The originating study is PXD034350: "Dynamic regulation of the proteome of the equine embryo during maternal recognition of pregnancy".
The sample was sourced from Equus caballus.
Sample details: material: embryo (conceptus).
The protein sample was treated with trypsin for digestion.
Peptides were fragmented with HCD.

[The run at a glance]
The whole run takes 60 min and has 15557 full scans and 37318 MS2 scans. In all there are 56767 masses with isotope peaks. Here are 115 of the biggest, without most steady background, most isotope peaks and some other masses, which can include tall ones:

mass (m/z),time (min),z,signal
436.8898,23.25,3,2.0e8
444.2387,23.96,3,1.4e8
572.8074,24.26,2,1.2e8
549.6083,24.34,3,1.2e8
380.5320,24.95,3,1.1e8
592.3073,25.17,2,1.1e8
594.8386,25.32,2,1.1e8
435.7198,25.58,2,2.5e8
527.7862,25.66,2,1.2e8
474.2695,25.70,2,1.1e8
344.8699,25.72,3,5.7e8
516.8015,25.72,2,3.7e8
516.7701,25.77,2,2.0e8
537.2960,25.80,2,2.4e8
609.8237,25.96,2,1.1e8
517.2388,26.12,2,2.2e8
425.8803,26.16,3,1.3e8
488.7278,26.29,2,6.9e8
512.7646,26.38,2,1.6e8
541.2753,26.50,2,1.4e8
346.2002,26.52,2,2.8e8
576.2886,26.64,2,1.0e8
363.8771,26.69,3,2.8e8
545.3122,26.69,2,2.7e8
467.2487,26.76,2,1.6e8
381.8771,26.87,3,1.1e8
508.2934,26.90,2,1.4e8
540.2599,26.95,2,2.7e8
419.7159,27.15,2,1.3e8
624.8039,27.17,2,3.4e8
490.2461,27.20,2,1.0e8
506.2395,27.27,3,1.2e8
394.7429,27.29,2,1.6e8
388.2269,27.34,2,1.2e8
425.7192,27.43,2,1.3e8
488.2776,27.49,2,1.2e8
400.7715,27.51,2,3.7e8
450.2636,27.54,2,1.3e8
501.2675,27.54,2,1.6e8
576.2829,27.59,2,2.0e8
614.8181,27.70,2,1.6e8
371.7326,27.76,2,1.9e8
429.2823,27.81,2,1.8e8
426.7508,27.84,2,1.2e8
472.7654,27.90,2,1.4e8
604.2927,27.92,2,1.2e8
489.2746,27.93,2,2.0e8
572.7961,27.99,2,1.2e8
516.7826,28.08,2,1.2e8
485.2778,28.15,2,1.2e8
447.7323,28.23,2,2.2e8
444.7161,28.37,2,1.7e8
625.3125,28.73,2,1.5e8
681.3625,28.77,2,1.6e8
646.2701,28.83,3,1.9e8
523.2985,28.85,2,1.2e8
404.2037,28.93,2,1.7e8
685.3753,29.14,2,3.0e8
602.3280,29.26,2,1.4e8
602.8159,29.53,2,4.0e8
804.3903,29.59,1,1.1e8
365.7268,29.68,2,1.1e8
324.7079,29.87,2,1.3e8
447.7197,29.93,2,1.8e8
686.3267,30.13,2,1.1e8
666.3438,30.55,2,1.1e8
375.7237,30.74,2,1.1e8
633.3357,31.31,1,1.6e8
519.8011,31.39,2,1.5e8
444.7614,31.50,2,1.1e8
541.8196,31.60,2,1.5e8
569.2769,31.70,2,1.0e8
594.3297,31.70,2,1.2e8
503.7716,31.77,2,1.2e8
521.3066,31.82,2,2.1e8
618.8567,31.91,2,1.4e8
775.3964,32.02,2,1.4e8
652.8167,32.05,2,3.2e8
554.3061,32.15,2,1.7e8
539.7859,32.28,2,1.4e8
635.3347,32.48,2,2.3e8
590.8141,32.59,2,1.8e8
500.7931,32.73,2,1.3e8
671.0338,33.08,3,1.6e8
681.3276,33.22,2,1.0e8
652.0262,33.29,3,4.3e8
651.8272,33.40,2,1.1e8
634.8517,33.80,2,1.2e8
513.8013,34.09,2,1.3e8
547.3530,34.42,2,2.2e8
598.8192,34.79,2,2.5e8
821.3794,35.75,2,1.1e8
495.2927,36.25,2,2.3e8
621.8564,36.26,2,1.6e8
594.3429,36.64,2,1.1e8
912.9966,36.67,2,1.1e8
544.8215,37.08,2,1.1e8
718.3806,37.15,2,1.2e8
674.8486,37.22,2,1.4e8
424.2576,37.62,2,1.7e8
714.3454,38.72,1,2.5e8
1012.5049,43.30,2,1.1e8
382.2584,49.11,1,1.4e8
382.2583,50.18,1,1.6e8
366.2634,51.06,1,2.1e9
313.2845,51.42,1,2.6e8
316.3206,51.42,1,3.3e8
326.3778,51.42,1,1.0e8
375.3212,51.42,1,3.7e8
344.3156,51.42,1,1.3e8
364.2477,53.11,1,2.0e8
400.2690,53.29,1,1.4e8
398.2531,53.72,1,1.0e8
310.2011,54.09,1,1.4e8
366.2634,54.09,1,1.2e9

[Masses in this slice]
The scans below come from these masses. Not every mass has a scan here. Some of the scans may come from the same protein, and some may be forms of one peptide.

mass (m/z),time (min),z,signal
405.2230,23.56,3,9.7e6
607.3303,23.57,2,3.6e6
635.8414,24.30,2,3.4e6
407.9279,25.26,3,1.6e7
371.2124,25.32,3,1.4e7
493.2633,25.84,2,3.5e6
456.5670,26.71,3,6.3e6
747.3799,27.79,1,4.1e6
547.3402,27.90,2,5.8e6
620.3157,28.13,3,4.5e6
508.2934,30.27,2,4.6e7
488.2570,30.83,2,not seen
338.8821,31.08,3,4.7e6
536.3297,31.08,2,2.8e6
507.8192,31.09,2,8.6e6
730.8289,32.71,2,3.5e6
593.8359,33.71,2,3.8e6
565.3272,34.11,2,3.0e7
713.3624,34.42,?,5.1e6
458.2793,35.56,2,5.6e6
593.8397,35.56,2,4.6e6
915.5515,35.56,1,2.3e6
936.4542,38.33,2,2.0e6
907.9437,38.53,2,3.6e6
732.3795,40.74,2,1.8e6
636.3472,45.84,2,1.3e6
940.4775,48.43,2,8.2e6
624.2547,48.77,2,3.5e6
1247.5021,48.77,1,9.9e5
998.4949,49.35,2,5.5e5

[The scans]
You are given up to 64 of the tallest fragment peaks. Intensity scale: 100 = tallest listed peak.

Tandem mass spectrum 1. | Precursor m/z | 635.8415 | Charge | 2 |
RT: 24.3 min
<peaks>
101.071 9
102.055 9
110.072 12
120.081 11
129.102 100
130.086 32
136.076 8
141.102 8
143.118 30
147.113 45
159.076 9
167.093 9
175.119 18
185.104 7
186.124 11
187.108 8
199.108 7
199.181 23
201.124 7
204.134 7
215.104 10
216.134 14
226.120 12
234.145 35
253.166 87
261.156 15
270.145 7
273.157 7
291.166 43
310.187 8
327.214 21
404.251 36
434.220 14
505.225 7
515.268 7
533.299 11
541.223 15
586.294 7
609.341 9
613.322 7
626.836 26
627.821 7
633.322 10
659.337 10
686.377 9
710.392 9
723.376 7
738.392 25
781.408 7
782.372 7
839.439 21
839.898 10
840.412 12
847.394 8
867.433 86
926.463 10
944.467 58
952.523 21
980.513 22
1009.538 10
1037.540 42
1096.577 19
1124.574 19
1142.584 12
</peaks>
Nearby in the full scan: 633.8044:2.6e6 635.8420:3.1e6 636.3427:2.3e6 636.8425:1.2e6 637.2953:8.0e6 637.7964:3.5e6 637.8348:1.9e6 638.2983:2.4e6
Suggested sequence: [Carbamidomethyl]-IRPGQEELGSK
Reliability: moderate, 70%
Other possibilities: something unlisted - very low, 30%
Fragment annotation: y1 147.113 | y2 234.145 | y3 291.166 | y4 404.251 | y5 533.299 | y9 944.467 | b2 327.214 | b5 609.341 | b6 738.392 | b7 867.433 | b7^2 434.220 | b8 980.513 | b9 1037.540 | b10 1124.574 | y1-H2O 129.102 | y1-NH3 130.086 | y2-H2O 216.134 | y3-H2O 273.157 | y9-H2O 926.463 | b2-NH3 310.187 | a1 143.118 | a6 710.392 | a7 839.439 | a8 952.523 | a9 1009.538 | a10 1096.577 | precursor-H2O^2 626.836 | int PGQEE 541.223 | Imm-Q 101.071 | Imm-E 102.055

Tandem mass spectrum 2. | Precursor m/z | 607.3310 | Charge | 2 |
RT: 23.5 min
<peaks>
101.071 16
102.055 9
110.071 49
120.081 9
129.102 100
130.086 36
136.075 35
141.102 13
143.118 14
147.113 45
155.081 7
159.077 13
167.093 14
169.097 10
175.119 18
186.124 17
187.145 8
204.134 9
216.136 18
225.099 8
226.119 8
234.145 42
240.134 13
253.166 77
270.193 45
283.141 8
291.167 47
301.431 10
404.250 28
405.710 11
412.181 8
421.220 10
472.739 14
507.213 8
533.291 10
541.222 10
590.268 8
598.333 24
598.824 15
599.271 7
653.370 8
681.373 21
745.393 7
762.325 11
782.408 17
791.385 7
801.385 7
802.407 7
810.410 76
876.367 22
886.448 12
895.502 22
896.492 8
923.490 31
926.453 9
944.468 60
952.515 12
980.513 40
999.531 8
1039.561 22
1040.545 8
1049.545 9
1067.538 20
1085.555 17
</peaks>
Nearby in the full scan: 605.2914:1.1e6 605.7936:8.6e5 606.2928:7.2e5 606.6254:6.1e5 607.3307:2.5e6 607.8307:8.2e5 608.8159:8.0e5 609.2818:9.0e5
Suggested sequence: IRPGQEELGSK
Reliability: very high, 99%
Fragment annotation: y1 147.113 | y2 234.145 | y3 291.167 | y4 404.250 | y5 533.291 | y9 944.468 | y9^2 472.739 | b2 270.193 | b6 681.373 | b7 810.410 | b7^2 405.710 | b8 923.490 | b9 980.513 | b10 1067.538 | y1-H2O 129.102 | y1-NH3 130.086 | y2-H2O 216.136 | y9-H2O 926.453 | b2-NH3 253.166 | b10-H2O 1049.545 | a6 653.370 | a8 895.502 | precursor-NH3^2 598.824 | int PG 155.081 | int PGQ 283.141 | int PGQE 412.181 | int PGQEE 541.222 | Imm-Q 101.071 | Imm-E 102.055

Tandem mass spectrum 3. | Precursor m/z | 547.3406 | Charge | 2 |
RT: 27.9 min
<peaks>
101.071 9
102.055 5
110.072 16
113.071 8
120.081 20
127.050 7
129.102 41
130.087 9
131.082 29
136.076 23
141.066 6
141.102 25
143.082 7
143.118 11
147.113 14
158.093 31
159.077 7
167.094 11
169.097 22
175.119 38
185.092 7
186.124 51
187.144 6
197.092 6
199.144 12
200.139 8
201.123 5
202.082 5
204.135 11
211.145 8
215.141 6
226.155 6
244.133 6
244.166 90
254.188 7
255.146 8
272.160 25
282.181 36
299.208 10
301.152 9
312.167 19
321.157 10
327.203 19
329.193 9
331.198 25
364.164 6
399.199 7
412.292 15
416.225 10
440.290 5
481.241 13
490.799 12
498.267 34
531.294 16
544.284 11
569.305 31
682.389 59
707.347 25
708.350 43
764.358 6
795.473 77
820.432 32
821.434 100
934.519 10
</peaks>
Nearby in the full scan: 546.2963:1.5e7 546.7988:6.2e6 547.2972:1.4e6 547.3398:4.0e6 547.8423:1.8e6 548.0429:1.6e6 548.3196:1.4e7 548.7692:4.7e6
Suggested sequence: IK[Carbamidomethyl]IIAPPER
Reliability: low, 50%
Other possibilities: [Carbamidomethyl]-IKIIAPPER - very low, 20%; something unlisted - very low, 30%
Too few site-determining ions to place the modification firmly.
Fragment annotation for the first candidate: y1 175.119 | y4 498.267 | y5 569.305 | y6 682.389 | y7 795.473 | y8^2 490.799 | b2 299.208 | b3 412.292 | y1-NH3 158.093 | y4-NH3 481.241 | b2-NH3 282.181 | b4-H2O^2 254.188 | Imm-E 102.055

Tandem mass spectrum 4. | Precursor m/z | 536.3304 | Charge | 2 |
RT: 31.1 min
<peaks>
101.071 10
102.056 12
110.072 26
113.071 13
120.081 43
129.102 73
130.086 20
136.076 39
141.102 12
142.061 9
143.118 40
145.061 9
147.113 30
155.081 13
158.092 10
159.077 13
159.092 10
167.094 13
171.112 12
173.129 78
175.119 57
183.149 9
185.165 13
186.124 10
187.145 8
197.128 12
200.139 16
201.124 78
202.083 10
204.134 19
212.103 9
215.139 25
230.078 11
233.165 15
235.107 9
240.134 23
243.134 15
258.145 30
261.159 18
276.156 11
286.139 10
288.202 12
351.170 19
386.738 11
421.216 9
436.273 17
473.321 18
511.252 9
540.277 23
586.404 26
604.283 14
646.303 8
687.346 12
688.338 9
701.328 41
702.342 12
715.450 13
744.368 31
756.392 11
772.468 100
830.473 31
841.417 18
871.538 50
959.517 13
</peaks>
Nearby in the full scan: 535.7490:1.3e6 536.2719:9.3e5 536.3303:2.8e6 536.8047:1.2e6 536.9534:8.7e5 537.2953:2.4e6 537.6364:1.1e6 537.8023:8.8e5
Suggested sequence: SLVGEIIK[Carbamidomethyl]R
Reliability: moderate, 75%
Other possibilities: something unlisted - very low, 25%
Fragment annotation: y1 175.119 | y3 473.321 | y4 586.404 | y5 715.450 | y6 772.468 | y6^2 386.738 | y7 871.538 | y7^2 436.273 | b2 201.124 | y1-NH3 158.092 | a2 173.129 | int VGE 286.139 | Imm-E 102.056

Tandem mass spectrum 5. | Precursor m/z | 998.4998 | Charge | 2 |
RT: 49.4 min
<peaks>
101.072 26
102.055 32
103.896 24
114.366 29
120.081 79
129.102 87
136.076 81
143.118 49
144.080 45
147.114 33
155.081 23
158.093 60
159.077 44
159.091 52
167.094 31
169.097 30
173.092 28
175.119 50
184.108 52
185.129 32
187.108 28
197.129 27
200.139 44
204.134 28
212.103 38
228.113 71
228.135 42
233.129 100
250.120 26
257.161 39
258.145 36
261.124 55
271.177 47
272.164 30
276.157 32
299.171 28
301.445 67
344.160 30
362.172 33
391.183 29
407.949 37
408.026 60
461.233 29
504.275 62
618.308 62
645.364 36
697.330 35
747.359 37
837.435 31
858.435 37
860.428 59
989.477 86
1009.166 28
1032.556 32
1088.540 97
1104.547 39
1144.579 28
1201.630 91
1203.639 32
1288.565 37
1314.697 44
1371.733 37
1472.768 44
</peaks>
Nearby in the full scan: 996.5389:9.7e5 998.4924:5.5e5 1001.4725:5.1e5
Suggested sequence: FDPYTGLLVELENLDEK isolated at M+1
Reliability: very high, 99%
Fragment annotation: y1 147.114 | y2 276.157 | y3 391.183 | y4 504.275 | y5 618.308 | y6 747.359 | y7 860.428 | y8 989.477 | y9 1088.540 | y10 1201.630 | y11 1314.697 | y12 1371.733 | y13 1472.768 | y1-H2O 129.102 | y2-H2O 258.145 | y15-NH3^2 858.435 | int PYT-H2O 344.160 | int PYT 362.172 | int PYTGLL 645.364 | Imm-E 102.055 | Imm-F 120.081 | Imm-Y 136.076

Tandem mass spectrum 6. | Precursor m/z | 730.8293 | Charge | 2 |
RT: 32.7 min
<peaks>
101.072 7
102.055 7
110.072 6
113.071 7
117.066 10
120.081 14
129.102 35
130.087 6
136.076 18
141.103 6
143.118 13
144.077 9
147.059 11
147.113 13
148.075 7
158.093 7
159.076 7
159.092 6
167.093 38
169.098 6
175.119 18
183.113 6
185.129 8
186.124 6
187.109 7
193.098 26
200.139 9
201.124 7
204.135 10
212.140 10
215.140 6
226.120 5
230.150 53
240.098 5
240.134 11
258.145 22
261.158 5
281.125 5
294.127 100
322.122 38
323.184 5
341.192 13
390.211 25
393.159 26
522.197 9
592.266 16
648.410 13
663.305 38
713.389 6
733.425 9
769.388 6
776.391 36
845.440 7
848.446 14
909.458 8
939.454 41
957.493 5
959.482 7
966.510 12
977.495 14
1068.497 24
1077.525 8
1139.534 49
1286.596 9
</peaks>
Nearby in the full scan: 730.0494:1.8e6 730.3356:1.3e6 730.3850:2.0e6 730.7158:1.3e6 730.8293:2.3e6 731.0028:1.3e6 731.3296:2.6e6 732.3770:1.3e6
Suggested sequence: [Carbamyl]-MFAEYLASDSQR
Reliability: high, 85%
Other possibilities: something unlisted - very low, 15%
Fragment annotation: y1 175.119 | y3 390.211 | y5 592.266 | y6 663.305 | y7 776.391 | y8 939.454 | y9 1068.497 | y10 1139.534 | y11 1286.596 | b2 322.122 | b3 393.159 | b4 522.197 | y1-NH3 158.093 | a1 147.059 | a2 294.127 | int AS 159.076 | int LA 185.129 | Imm-Q 101.072 | Imm-E 102.055 | Imm-F 120.081 | Imm-Y 136.076

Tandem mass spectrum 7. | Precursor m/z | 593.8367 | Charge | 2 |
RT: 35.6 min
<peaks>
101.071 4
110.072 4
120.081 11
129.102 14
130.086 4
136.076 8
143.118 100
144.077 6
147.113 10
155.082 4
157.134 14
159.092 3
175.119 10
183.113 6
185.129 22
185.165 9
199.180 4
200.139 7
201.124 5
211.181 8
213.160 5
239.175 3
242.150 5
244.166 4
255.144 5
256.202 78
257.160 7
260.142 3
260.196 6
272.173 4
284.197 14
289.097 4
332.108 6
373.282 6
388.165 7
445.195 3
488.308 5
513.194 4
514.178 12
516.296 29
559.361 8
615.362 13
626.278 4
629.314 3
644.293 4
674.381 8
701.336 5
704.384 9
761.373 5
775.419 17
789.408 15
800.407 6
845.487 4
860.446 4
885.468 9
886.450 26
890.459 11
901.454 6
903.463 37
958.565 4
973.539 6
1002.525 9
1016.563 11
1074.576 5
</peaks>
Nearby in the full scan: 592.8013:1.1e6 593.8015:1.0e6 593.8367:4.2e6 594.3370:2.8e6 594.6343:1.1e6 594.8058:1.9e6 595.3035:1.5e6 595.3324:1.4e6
Suggested sequence: [Carbamidomethyl]-LLQASEDLLK
Reliability: moderate, 75%
Other possibilities: something unlisted - very low, 25%
Fragment annotation: y1 147.113 | y2 260.196 | y3 373.282 | y4 488.308 | y6 704.384 | y7 775.419 | y9 1016.563 | b2 284.197 | y1-H2O 129.102 | y1-NH3 130.086 | y8-H2O 885.468 | y8-NH3 886.450 | a1 143.118 | a2 256.202 | int LQ 242.150 | int SED 332.108 | int SEDL 445.195 | Imm-Q 101.071

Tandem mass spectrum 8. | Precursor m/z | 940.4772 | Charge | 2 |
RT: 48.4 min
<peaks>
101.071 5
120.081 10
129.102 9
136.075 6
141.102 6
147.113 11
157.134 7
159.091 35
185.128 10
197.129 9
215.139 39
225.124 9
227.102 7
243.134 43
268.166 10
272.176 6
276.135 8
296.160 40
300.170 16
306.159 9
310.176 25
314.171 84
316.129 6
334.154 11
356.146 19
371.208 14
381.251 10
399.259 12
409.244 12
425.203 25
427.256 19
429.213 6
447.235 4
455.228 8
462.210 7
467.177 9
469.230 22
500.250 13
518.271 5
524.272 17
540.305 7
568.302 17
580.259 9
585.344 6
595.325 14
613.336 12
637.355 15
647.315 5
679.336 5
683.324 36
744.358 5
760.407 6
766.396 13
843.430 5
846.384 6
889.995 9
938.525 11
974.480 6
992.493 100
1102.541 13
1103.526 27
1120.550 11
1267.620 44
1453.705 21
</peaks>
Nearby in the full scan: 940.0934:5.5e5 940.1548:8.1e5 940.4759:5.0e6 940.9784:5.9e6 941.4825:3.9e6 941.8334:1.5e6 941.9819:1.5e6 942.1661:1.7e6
Suggested sequence: EIALWFQPEELVDYK
Reliability: very high, 99%
Fragment annotation: y1 147.113 | y2 310.176 | y3 425.203 | y4 524.272 | y5 637.355 | y6 766.396 | y8 992.493 | y9 1120.550 | y10 1267.620 | y11 1453.705 | b2 243.134 | b3 314.171 | b4 427.256 | b5 613.336 | b6 760.407 | y1-H2O 129.102 | y8-H2O 974.480 | y9-H2O 1102.541 | y9-NH3 1103.526 | b2-H2O 225.124 | b3-H2O 296.160 | b4-H2O 409.244 | b5-H2O 595.325 | a2 215.139 | a4 399.259 | int IA-CO 157.134 | int IA 185.128 | int PE 227.102 | int LW-CO 272.176 | int FQ 276.135 | int LW 300.170 | int WF-CO 306.159 | int WF 334.154 | int PEE 356.146 | int ALW 371.208 | int WFQ 462.210 | int PEEL 469.230 | int PEELV 568.302 | int PEELVD 683.324 | Imm-Q 101.071 | Imm-F 120.081 | Imm-Y 136.075 | Imm-W 159.091

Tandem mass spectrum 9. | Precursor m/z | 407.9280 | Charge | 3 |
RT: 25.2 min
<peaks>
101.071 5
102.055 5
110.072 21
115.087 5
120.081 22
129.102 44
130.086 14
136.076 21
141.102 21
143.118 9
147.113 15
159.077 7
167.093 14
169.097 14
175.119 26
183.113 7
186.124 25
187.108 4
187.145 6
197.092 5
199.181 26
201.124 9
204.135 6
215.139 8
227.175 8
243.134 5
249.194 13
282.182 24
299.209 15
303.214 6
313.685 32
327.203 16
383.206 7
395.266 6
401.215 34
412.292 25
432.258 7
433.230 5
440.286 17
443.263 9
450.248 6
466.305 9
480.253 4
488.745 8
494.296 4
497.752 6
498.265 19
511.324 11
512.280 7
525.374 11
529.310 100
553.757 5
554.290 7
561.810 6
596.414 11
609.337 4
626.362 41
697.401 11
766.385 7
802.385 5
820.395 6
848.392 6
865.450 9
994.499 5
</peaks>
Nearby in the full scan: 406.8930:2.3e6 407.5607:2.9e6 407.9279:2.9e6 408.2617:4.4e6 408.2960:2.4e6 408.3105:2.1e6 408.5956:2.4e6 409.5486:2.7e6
Suggested sequence: [Carbamidomethyl]-IKIIAPPERK
Reliability: low, 60%
Other possibilities: IK[Carbamidomethyl]IIAPPERK - very low, 15%; something unlisted - very low, 25%
Too few site-determining ions to place the modification firmly.
Fragment annotation for the first candidate: y1 147.113 | y2 303.214 | y3 432.258 | y4 529.310 | y5 626.362 | y5^2 313.685 | y6 697.401 | b2 299.209 | b3 412.292 | b4 525.374 | b5 596.414 | y1-H2O 129.102 | y1-NH3 130.086 | y4-NH3 512.280 | y5-NH3 609.337 | b2-NH3 282.182 | b2-H2O^2 141.102 | b3-NH3 395.266 | a1 143.118 | int AP 169.097 | int II-CO 199.181 | int II 227.175 | int PER 383.206 | Imm-E 102.055

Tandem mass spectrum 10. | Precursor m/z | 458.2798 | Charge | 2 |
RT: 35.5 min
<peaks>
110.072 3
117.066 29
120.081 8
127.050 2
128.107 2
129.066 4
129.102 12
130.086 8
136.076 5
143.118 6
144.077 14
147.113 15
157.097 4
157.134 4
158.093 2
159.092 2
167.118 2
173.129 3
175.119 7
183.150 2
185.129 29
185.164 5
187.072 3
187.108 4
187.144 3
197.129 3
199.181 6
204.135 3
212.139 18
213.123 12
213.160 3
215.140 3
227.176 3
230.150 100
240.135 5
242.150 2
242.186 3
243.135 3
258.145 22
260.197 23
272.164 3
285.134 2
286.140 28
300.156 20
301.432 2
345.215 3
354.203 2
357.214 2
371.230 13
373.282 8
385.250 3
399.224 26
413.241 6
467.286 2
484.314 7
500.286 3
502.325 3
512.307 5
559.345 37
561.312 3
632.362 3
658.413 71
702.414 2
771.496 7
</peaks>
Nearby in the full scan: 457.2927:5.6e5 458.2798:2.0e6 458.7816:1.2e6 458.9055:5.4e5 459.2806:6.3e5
Suggested sequence: [Carbamidomethyl]-SLVGEIIK
Reliability: high, 85%
Other possibilities: something unlisted - very low, 15%
Fragment annotation: y1 147.113 | y2 260.197 | y3 373.282 | y4 502.325 | y5 559.345 | y6 658.413 | y7 771.496 | b2 258.145 | b3 357.214 | y1-H2O 129.102 | y1-NH3 130.086 | y2-H2O 242.186 | y4-H2O 484.314 | b2-H2O 240.135 | a1 117.066 | a2 230.150 | int VG 157.097 | int LV-CO 185.164 | int GE 187.072 | int II-CO 199.181 | int LV 213.160 | int EI-CO 215.140 | int II 227.176 | int EI 243.135 | int VGE 286.140 | int GEI 300.156 | int LVGE 399.224 | int GEII 413.241

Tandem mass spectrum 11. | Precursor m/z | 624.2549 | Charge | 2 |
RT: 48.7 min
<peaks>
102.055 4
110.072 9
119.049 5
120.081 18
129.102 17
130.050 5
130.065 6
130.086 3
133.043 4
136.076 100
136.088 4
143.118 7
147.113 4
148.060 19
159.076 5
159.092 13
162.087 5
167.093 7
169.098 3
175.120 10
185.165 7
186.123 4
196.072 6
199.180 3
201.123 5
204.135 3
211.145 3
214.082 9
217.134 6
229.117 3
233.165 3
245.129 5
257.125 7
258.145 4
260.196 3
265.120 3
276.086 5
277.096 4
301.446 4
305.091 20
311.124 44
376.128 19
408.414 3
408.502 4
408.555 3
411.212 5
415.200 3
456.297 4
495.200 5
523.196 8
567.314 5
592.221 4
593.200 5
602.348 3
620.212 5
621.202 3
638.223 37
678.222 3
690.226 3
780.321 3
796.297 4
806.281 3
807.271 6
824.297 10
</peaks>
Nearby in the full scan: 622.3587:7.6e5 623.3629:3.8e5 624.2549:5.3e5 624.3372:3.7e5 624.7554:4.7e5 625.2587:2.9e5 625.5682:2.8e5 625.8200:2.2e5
Suggested sequence: [Carbamidomethyl]-SC[Carbamidomethyl]AFDWIYE
Reliability: high, 90%
Fragment annotation: y1 148.060 | y2 311.124 | b2 305.091 | b3 376.128 | b4 523.196 | b5 638.223 | b6 824.297 | y1-H2O 130.050 | b5-H2O 620.212 | a2 277.096 | a4 495.200 | int DWI 415.200 | Imm-E 102.055 | Imm-F 120.081 | Imm-C(cam) 133.043 | Imm-Y 136.076 | Imm-W 159.092

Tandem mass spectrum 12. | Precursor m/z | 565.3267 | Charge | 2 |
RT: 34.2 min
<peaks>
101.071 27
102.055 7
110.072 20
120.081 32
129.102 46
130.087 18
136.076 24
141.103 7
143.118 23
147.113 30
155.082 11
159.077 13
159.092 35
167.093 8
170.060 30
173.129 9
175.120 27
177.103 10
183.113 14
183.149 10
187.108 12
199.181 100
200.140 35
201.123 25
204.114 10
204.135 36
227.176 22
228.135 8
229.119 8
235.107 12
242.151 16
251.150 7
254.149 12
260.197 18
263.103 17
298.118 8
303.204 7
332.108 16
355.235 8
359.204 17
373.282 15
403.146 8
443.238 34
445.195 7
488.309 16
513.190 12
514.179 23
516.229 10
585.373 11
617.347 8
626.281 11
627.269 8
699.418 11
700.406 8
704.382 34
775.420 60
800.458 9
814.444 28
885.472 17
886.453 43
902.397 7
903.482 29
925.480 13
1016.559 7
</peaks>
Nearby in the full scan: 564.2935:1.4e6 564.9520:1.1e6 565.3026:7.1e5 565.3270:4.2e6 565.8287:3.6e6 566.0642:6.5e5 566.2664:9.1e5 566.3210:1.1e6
Suggested sequence: LLQASEDLLK
Reliability: very high, 99%
Fragment annotation: y1 147.113 | y2 260.197 | y3 373.282 | y4 488.309 | y5 617.347 | y6 704.382 | y7 775.420 | y8 903.482 | y9 1016.559 | b2 227.176 | b3 355.235 | y1-H2O 129.102 | y1-NH3 130.087 | y8-H2O 885.472 | y8-NH3 886.453 | y8-H2O^2 443.238 | a2 199.181 | int SED 332.108 | int ASED 403.146 | int SEDL 445.195 | Imm-Q 101.071 | Imm-E 102.055

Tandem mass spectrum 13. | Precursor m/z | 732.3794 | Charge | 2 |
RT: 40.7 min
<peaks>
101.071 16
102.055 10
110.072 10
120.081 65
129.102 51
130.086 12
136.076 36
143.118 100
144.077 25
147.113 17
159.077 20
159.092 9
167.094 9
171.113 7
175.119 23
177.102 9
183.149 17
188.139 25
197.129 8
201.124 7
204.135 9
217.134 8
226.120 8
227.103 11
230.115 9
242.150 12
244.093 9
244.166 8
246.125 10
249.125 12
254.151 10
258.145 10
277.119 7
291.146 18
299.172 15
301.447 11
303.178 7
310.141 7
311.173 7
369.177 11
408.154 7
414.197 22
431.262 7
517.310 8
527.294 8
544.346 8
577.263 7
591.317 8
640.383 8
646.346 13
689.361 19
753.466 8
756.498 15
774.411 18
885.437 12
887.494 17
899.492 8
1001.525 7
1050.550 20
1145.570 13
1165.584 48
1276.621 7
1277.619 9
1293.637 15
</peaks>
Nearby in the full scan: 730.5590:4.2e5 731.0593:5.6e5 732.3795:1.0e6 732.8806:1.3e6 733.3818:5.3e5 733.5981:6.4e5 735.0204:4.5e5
Suggested sequence: [Carbamidomethyl]-IQDYLQELTGAR
Reliability: high, 85%
Other possibilities: something unlisted - very low, 15%
Fragment annotation: y1 175.119 | y3 303.178 | y5 517.310 | y6 646.346 | y7 774.411 | y8 887.494 | y9 1050.550 | y10 1165.584 | y11 1293.637 | b1 171.113 | b2 299.172 | b3 414.197 | b4 577.263 | y11-NH3 1276.621 | a1 143.118 | int TGA 230.115 | Imm-Q 101.071 | Imm-E 102.055 | Imm-Y 136.076 | y11-NH3 13C 1277.619

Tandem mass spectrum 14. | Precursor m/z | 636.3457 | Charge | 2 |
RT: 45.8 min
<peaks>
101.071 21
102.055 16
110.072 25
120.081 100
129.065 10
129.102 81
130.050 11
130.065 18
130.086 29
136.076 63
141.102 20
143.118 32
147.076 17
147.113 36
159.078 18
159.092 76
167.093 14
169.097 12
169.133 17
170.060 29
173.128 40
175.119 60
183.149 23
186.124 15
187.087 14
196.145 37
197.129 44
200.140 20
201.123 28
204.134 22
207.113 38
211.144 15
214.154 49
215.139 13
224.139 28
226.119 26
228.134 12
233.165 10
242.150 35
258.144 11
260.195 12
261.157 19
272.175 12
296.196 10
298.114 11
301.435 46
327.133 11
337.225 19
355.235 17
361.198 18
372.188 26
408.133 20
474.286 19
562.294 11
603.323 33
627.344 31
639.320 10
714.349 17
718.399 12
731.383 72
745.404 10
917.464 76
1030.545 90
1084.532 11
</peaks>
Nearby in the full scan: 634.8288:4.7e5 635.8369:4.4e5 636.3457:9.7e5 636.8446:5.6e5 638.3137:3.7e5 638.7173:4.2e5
Suggested sequence: QLLWQELWR
Reliability: very high, 99%
Fragment annotation: y1 175.119 | y2 361.198 | y3 474.286 | y4 603.323 | y5 731.383 | y6 917.464 | y7 1030.545 | b2 242.150 | b3 355.235 | y5-NH3 714.349 | b2-H2O 224.139 | b3-H2O 337.225 | a1 101.071 | a2 214.154 | precursor-H2O^2 627.344 | Imm-E 102.055 | Imm-W 159.092

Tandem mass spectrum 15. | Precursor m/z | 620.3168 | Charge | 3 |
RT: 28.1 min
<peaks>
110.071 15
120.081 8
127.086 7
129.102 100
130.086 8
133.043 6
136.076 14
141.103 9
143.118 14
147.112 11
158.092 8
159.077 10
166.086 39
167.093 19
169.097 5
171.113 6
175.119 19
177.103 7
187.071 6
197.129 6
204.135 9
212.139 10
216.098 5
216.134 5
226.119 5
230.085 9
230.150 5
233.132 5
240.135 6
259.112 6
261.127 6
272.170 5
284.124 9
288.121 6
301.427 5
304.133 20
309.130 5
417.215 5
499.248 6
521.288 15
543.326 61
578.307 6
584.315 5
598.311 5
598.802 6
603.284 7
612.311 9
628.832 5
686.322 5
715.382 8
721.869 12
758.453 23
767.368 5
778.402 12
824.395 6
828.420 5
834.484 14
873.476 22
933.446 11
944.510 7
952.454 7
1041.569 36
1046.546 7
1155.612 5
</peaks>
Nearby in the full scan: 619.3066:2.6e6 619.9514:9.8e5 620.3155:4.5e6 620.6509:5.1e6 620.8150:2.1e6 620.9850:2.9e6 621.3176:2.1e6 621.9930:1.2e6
Suggested sequence: [Carbamidomethyl]-VM[Oxidation]LGETNPADSKPGTIR
Reliability: high, 85%
Other possibilities: something unlisted - very low, 15%
Fragment annotation: y1 175.119 | y5 543.326 | y5^2 272.170 | y7 758.453 | y8 873.476 | y9 944.510 | y10 1041.569 | y10^2 521.288 | y11 1155.612 | y11^2 578.307 | y12^2 628.832 | y14^2 721.869 | y15^2 778.402 | b2 304.133 | b3 417.215 | b5 603.284 | y1-NH3 158.092 | b2-CH4SO 240.135 | b6-H2O 686.322 | a1 129.102 | int PA-CO 141.103 | int LG-CO 143.118 | int GT 159.077 | int PA 169.097 | int LG 171.113 | int GE 187.071 | int TN 216.098 | int SK 216.134 | int M[Oxidation]L-CO 233.132 | int M[Oxidation]L 261.127 | int PAD 284.124 | int GET 288.121 | int PADSK 499.248

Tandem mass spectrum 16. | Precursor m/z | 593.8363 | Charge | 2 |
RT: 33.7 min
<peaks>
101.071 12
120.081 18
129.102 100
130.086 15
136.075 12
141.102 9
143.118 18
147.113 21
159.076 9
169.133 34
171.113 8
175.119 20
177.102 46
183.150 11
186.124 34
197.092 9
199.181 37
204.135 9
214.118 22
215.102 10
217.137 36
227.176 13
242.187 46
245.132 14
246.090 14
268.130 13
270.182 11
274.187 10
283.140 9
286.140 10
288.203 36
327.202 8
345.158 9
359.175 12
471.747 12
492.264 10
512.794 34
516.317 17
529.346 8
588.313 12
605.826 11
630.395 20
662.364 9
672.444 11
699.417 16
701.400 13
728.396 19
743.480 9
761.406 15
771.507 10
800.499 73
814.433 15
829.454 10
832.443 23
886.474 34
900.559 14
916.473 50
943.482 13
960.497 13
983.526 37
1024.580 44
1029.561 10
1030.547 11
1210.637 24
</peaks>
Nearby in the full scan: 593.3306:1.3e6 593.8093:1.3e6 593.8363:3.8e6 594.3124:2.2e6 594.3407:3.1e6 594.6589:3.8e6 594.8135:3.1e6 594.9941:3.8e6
Suggested sequence: LLQASED[Carbamidomethyl]LLK
Reliability: very low, 20%
Other possibilities: LLQASE[Carbamidomethyl]DLLK - very low, 20%; something unlisted - low, 60%
Too few site-determining ions to place the modification firmly.
Fragment annotation for the first candidate: y1 147.113 | y6 761.406 | y7 832.443 | y8 960.497 | b2 227.176 | y1-H2O 129.102 | y1-NH3 130.086 | y2-H2O 242.187 | y7-H2O 814.433 | y8-NH3 943.482 | y8-H2O^2 471.747 | a2 199.181 | Imm-Q 101.071

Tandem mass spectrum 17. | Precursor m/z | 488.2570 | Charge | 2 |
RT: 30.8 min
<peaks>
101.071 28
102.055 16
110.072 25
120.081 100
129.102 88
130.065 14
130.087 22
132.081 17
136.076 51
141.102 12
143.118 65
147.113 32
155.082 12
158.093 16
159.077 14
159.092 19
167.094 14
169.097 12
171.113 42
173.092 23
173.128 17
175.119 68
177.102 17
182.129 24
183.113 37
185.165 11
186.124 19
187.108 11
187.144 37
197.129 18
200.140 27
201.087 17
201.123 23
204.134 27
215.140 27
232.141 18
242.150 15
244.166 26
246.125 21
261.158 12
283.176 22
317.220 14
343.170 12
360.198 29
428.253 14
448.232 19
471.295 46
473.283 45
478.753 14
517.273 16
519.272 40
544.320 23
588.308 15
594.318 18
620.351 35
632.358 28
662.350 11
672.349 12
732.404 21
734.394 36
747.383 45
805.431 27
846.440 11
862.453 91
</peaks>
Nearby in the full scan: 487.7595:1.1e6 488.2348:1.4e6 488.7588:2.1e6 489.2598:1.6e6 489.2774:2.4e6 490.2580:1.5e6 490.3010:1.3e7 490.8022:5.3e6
Suggested sequence: QVDLALC[Carbamidomethyl]R isolated at M+1
Reliability: very high, 98%
Fragment annotation: y1 175.119 | y3 448.232 | y4 519.272 | y5 632.358 | y6 747.383 | y1-NH3 158.093 | a1 101.071 | a2 200.140 | precursor-H2O^2 478.753

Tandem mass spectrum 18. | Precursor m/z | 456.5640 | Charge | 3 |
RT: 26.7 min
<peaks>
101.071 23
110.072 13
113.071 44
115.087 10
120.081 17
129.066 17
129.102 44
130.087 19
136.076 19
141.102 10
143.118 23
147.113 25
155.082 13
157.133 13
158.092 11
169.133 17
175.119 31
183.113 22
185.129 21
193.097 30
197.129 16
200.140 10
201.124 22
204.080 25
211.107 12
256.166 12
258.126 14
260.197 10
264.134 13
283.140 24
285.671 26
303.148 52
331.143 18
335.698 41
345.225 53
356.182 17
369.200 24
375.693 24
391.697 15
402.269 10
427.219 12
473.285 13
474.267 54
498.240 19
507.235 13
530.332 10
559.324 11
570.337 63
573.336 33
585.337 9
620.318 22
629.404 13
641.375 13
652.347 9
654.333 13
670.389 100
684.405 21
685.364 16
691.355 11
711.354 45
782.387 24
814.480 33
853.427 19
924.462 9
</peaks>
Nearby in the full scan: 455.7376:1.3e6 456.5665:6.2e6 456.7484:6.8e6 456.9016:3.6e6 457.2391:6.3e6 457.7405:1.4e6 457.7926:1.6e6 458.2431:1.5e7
Suggested sequence: unidentified

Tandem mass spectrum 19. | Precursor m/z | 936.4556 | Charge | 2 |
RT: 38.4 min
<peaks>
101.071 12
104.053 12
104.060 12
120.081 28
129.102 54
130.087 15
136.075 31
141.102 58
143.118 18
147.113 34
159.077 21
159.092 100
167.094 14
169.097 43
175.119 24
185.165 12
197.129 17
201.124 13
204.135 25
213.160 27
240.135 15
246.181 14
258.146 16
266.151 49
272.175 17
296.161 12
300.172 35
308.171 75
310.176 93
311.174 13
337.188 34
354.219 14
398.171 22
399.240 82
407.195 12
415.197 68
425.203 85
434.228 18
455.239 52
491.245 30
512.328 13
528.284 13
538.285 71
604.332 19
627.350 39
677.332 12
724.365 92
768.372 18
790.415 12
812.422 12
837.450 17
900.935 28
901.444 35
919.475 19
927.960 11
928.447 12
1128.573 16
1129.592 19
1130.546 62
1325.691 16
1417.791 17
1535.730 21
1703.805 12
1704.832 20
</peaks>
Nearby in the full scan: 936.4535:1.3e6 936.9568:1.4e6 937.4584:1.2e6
Suggested sequence: APPAPSGSGEVDELFD[Carbamidomethyl]VK
Reliability: very low, 10%
Other possibilities: APPAPSGSGEVDE[Carbamidomethyl]LFDVK - very low, 10%; APPAPSGSGEVD[Carbamidomethyl]ELFDVK - very low, 10%; APPAPSGSGE[Carbamidomethyl]VDELFDVK - very low, 10%; something unlisted - low, 60%
Too few site-determining ions to place the modification firmly.
Fragment annotation for the first candidate: y1 147.113 | y2 246.181 | y14 1535.730 | y14^2 768.372 | y16 1703.805 | y17^2 900.935 | b2 169.097 | b3 266.151 | b4 337.188 | y1-H2O 129.102 | y1-NH3 130.087 | a2 141.102 | Imm-F 120.081 | y17^2 13C 901.444

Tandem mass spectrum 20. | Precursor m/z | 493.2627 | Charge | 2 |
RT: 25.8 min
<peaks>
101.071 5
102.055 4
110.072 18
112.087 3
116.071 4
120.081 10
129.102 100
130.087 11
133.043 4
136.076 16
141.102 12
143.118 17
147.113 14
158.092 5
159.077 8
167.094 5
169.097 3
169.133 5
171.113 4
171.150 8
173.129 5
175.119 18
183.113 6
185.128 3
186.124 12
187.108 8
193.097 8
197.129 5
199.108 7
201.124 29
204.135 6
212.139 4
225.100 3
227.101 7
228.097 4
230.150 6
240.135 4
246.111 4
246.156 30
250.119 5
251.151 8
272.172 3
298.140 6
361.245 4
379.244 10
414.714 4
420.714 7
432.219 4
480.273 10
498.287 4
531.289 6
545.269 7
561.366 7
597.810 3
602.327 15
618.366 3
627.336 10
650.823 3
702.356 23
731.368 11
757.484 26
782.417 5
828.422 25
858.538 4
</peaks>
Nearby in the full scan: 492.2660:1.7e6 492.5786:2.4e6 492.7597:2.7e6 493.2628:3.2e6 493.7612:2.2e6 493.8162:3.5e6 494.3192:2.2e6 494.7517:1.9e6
Suggested sequence: TGSLFHRPA
Reliability: high, 90%
Fragment annotation: y2 187.108 | y4 480.273 | y5 627.336 | b2 159.077 | b3 246.111 | y2-H2O 169.097 | b3-H2O 228.097 | Imm-H 110.072 | Imm-R-NH3 112.087 | Imm-F 120.081

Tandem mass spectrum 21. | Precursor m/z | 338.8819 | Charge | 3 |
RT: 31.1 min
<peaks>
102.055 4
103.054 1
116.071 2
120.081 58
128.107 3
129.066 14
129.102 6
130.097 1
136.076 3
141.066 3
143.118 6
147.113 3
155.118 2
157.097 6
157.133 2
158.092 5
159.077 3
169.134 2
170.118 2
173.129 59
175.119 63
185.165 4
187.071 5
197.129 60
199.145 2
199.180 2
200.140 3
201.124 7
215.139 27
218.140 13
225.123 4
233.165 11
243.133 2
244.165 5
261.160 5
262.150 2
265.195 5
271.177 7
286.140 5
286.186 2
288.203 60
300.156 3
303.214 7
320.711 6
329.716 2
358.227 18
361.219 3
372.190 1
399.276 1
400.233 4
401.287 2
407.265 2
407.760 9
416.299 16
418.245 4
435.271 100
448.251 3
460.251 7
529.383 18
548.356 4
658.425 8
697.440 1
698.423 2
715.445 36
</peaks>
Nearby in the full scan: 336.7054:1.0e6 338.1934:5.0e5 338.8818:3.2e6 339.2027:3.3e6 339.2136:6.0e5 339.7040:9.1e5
Suggested sequence: SLVGEIIKR
Reliability: very high, 99%
Fragment annotation: y1 175.119 | y2 303.214 | y3 416.299 | y4 529.383 | y4^2 265.195 | y5 658.425 | y5^2 329.716 | y6 715.445 | y6^2 358.227 | y7^2 407.760 | b2 201.124 | y1-NH3 158.092 | y2-NH3 286.186 | y3-NH3 399.276 | y3-NH3^2 200.140 | y5-H2O^2 320.711 | y6-H2O 697.440 | y6-NH3 698.423 | a2 173.129 | int VGE 286.140 | int GEI 300.156 | Imm-E 102.055

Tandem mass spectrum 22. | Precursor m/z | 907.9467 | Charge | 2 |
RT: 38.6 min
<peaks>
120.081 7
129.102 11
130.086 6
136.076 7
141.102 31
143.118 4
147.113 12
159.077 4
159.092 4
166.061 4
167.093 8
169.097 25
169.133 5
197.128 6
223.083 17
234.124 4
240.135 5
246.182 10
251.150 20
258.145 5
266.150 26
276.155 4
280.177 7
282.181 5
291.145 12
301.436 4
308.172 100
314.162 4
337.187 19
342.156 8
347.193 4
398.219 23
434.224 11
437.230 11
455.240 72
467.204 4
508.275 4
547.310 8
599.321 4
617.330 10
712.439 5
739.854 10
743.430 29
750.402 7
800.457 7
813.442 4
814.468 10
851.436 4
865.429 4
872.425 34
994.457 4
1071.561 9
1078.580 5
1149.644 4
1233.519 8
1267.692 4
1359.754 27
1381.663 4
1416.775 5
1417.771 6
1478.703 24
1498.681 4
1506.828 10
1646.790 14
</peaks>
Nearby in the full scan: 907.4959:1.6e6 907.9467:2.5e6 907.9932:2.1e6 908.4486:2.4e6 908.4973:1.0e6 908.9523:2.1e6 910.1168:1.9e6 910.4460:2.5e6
Suggested sequence: APPAPSGSGEVDELFDVK
Reliability: very high, 99%
Fragment annotation: y1 147.113 | y2 246.182 | y4 508.275 | y6 750.402 | y7 865.429 | y14 1478.703 | y14^2 739.854 | y16 1646.790 | y17^2 872.425 | b2 169.097 | b3 266.150 | b4 337.187 | y1-H2O 129.102 | y1-NH3 130.086 | a2 141.102 | Imm-F 120.081

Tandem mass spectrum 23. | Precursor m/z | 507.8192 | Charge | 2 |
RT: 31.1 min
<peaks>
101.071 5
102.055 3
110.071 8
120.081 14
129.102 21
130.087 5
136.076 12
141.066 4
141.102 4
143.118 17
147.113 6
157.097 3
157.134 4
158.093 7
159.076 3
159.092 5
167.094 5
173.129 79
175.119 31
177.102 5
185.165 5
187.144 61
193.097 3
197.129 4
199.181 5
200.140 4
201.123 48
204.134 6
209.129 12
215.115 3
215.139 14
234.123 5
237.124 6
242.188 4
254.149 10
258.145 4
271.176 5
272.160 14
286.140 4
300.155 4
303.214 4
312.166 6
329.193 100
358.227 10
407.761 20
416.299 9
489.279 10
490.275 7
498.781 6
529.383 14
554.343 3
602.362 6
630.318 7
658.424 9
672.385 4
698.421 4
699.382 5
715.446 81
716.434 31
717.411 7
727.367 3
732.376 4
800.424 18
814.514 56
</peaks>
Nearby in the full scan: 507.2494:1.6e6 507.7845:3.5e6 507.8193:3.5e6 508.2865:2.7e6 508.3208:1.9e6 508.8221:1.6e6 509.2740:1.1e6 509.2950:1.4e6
Same neutral mass as scan 21, at another charge and at about the same time. Recurring here: scan 21's y1, y2, y3, y4, y5, y6, y6^2 and y7^2.
Suggested sequence: SLVGEIIKR
Reliability: very high, 99%
Fragment annotation: y1 175.119 | y2 303.214 | y3 416.299 | y4 529.383 | y5 658.424 | y6 715.446 | y6^2 358.227 | y7 814.514 | y7^2 407.761 | b2 201.123 | y1-NH3 158.093 | y6-NH3 698.421 | a2 173.129 | int VG-CO 129.102 | int VG 157.097 | int IK 242.188 | int VGE 286.140 | int GEI 300.155 | Imm-E 102.055

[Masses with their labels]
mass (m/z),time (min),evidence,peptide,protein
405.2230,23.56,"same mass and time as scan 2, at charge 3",IRPGQEELGSK,Basigin (A0A3Q2GVR9)
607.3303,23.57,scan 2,IRPGQEELGSK,Basigin (A0A3Q2GVR9)
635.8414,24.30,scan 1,[Carbamidomethyl]-IRPGQEELGSK (uncertain),"Basigin (A0A3Q2GVR9), if the peptide is right"
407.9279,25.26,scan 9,[Carbamidomethyl]-IKIIAPPERK (uncertain),"ACTB, if the peptide is right"
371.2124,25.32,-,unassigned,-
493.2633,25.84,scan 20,TGSLFHRPA,PRODH
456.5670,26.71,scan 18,unassigned,-
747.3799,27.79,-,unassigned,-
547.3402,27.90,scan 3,IK[Carbamidomethyl]IIAPPER (uncertain),"ACTB, if the peptide is right"
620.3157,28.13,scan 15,[Carbamidomethyl]-VM[Oxidation]LGETNPADSKPGTIR,NME2
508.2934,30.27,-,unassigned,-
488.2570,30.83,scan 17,QVDLALC[Carbamidomethyl]R isolated at M+1,TMPO
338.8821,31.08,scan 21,SLVGEIIKR,NME2
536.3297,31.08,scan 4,SLVGEIIK[Carbamidomethyl]R (uncertain),"NME2, if the peptide is right"
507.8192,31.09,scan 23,SLVGEIIKR,NME2
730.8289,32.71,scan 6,[Carbamyl]-MFAEYLASDSQR,COPE
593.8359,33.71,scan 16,LLQASED[Carbamidomethyl]LLK (only a guess),"NME2, if the peptide is right"
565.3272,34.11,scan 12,LLQASEDLLK,NME2
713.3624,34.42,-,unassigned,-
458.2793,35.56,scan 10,[Carbamidomethyl]-SLVGEIIK,NME2
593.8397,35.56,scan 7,[Carbamidomethyl]-LLQASEDLLK (uncertain),"NME2, if the peptide is right"
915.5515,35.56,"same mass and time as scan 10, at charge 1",[Carbamidomethyl]-SLVGEIIK,NME2
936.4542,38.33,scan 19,APPAPSGSGEVDELFD[Carbamidomethyl]VK (only a guess),"COPE, if the peptide is right"
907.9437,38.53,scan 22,APPAPSGSGEVDELFDVK,COPE
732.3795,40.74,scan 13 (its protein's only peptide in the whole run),[Carbamidomethyl]-IQDYLQELTGAR,GLRX (rests on one peptide)
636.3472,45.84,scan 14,QLLWQELWR,PRODH
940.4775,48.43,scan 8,EIALWFQPEELVDYK,a variant or close relative of NME2
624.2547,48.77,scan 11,[Carbamidomethyl]-SC[Carbamidomethyl]AFDWIYE,NME2
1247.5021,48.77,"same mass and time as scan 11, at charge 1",[Carbamidomethyl]-SC[Carbamidomethyl]AFDWIYE,NME2
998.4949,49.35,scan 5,FDPYTGLLVELENLDEK isolated at M+1,MAN2B1

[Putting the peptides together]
- Scans 6 and 22: 2 peptides of Coatomer subunit epsilon (COPE, A0A5F5Q1L4). These scans cover residues 2-19 and 82-93 of its 277 residues. Scan 19 may belong here too.
- Scans 8, 10, 11, 12, 15, 21 and 23: 6 peptides of Nucleoside diphosphate kinase (NME2, A0A9L0SKQ6) or of its close relatives. Scans 4, 7 and 16 may belong here too.
- Scans 14 and 20: 2 peptides of Proline dehydrogenase (PRODH, A0A9L0RYH2). These scans cover residues 579-587 and 591-599 of its 599 residues.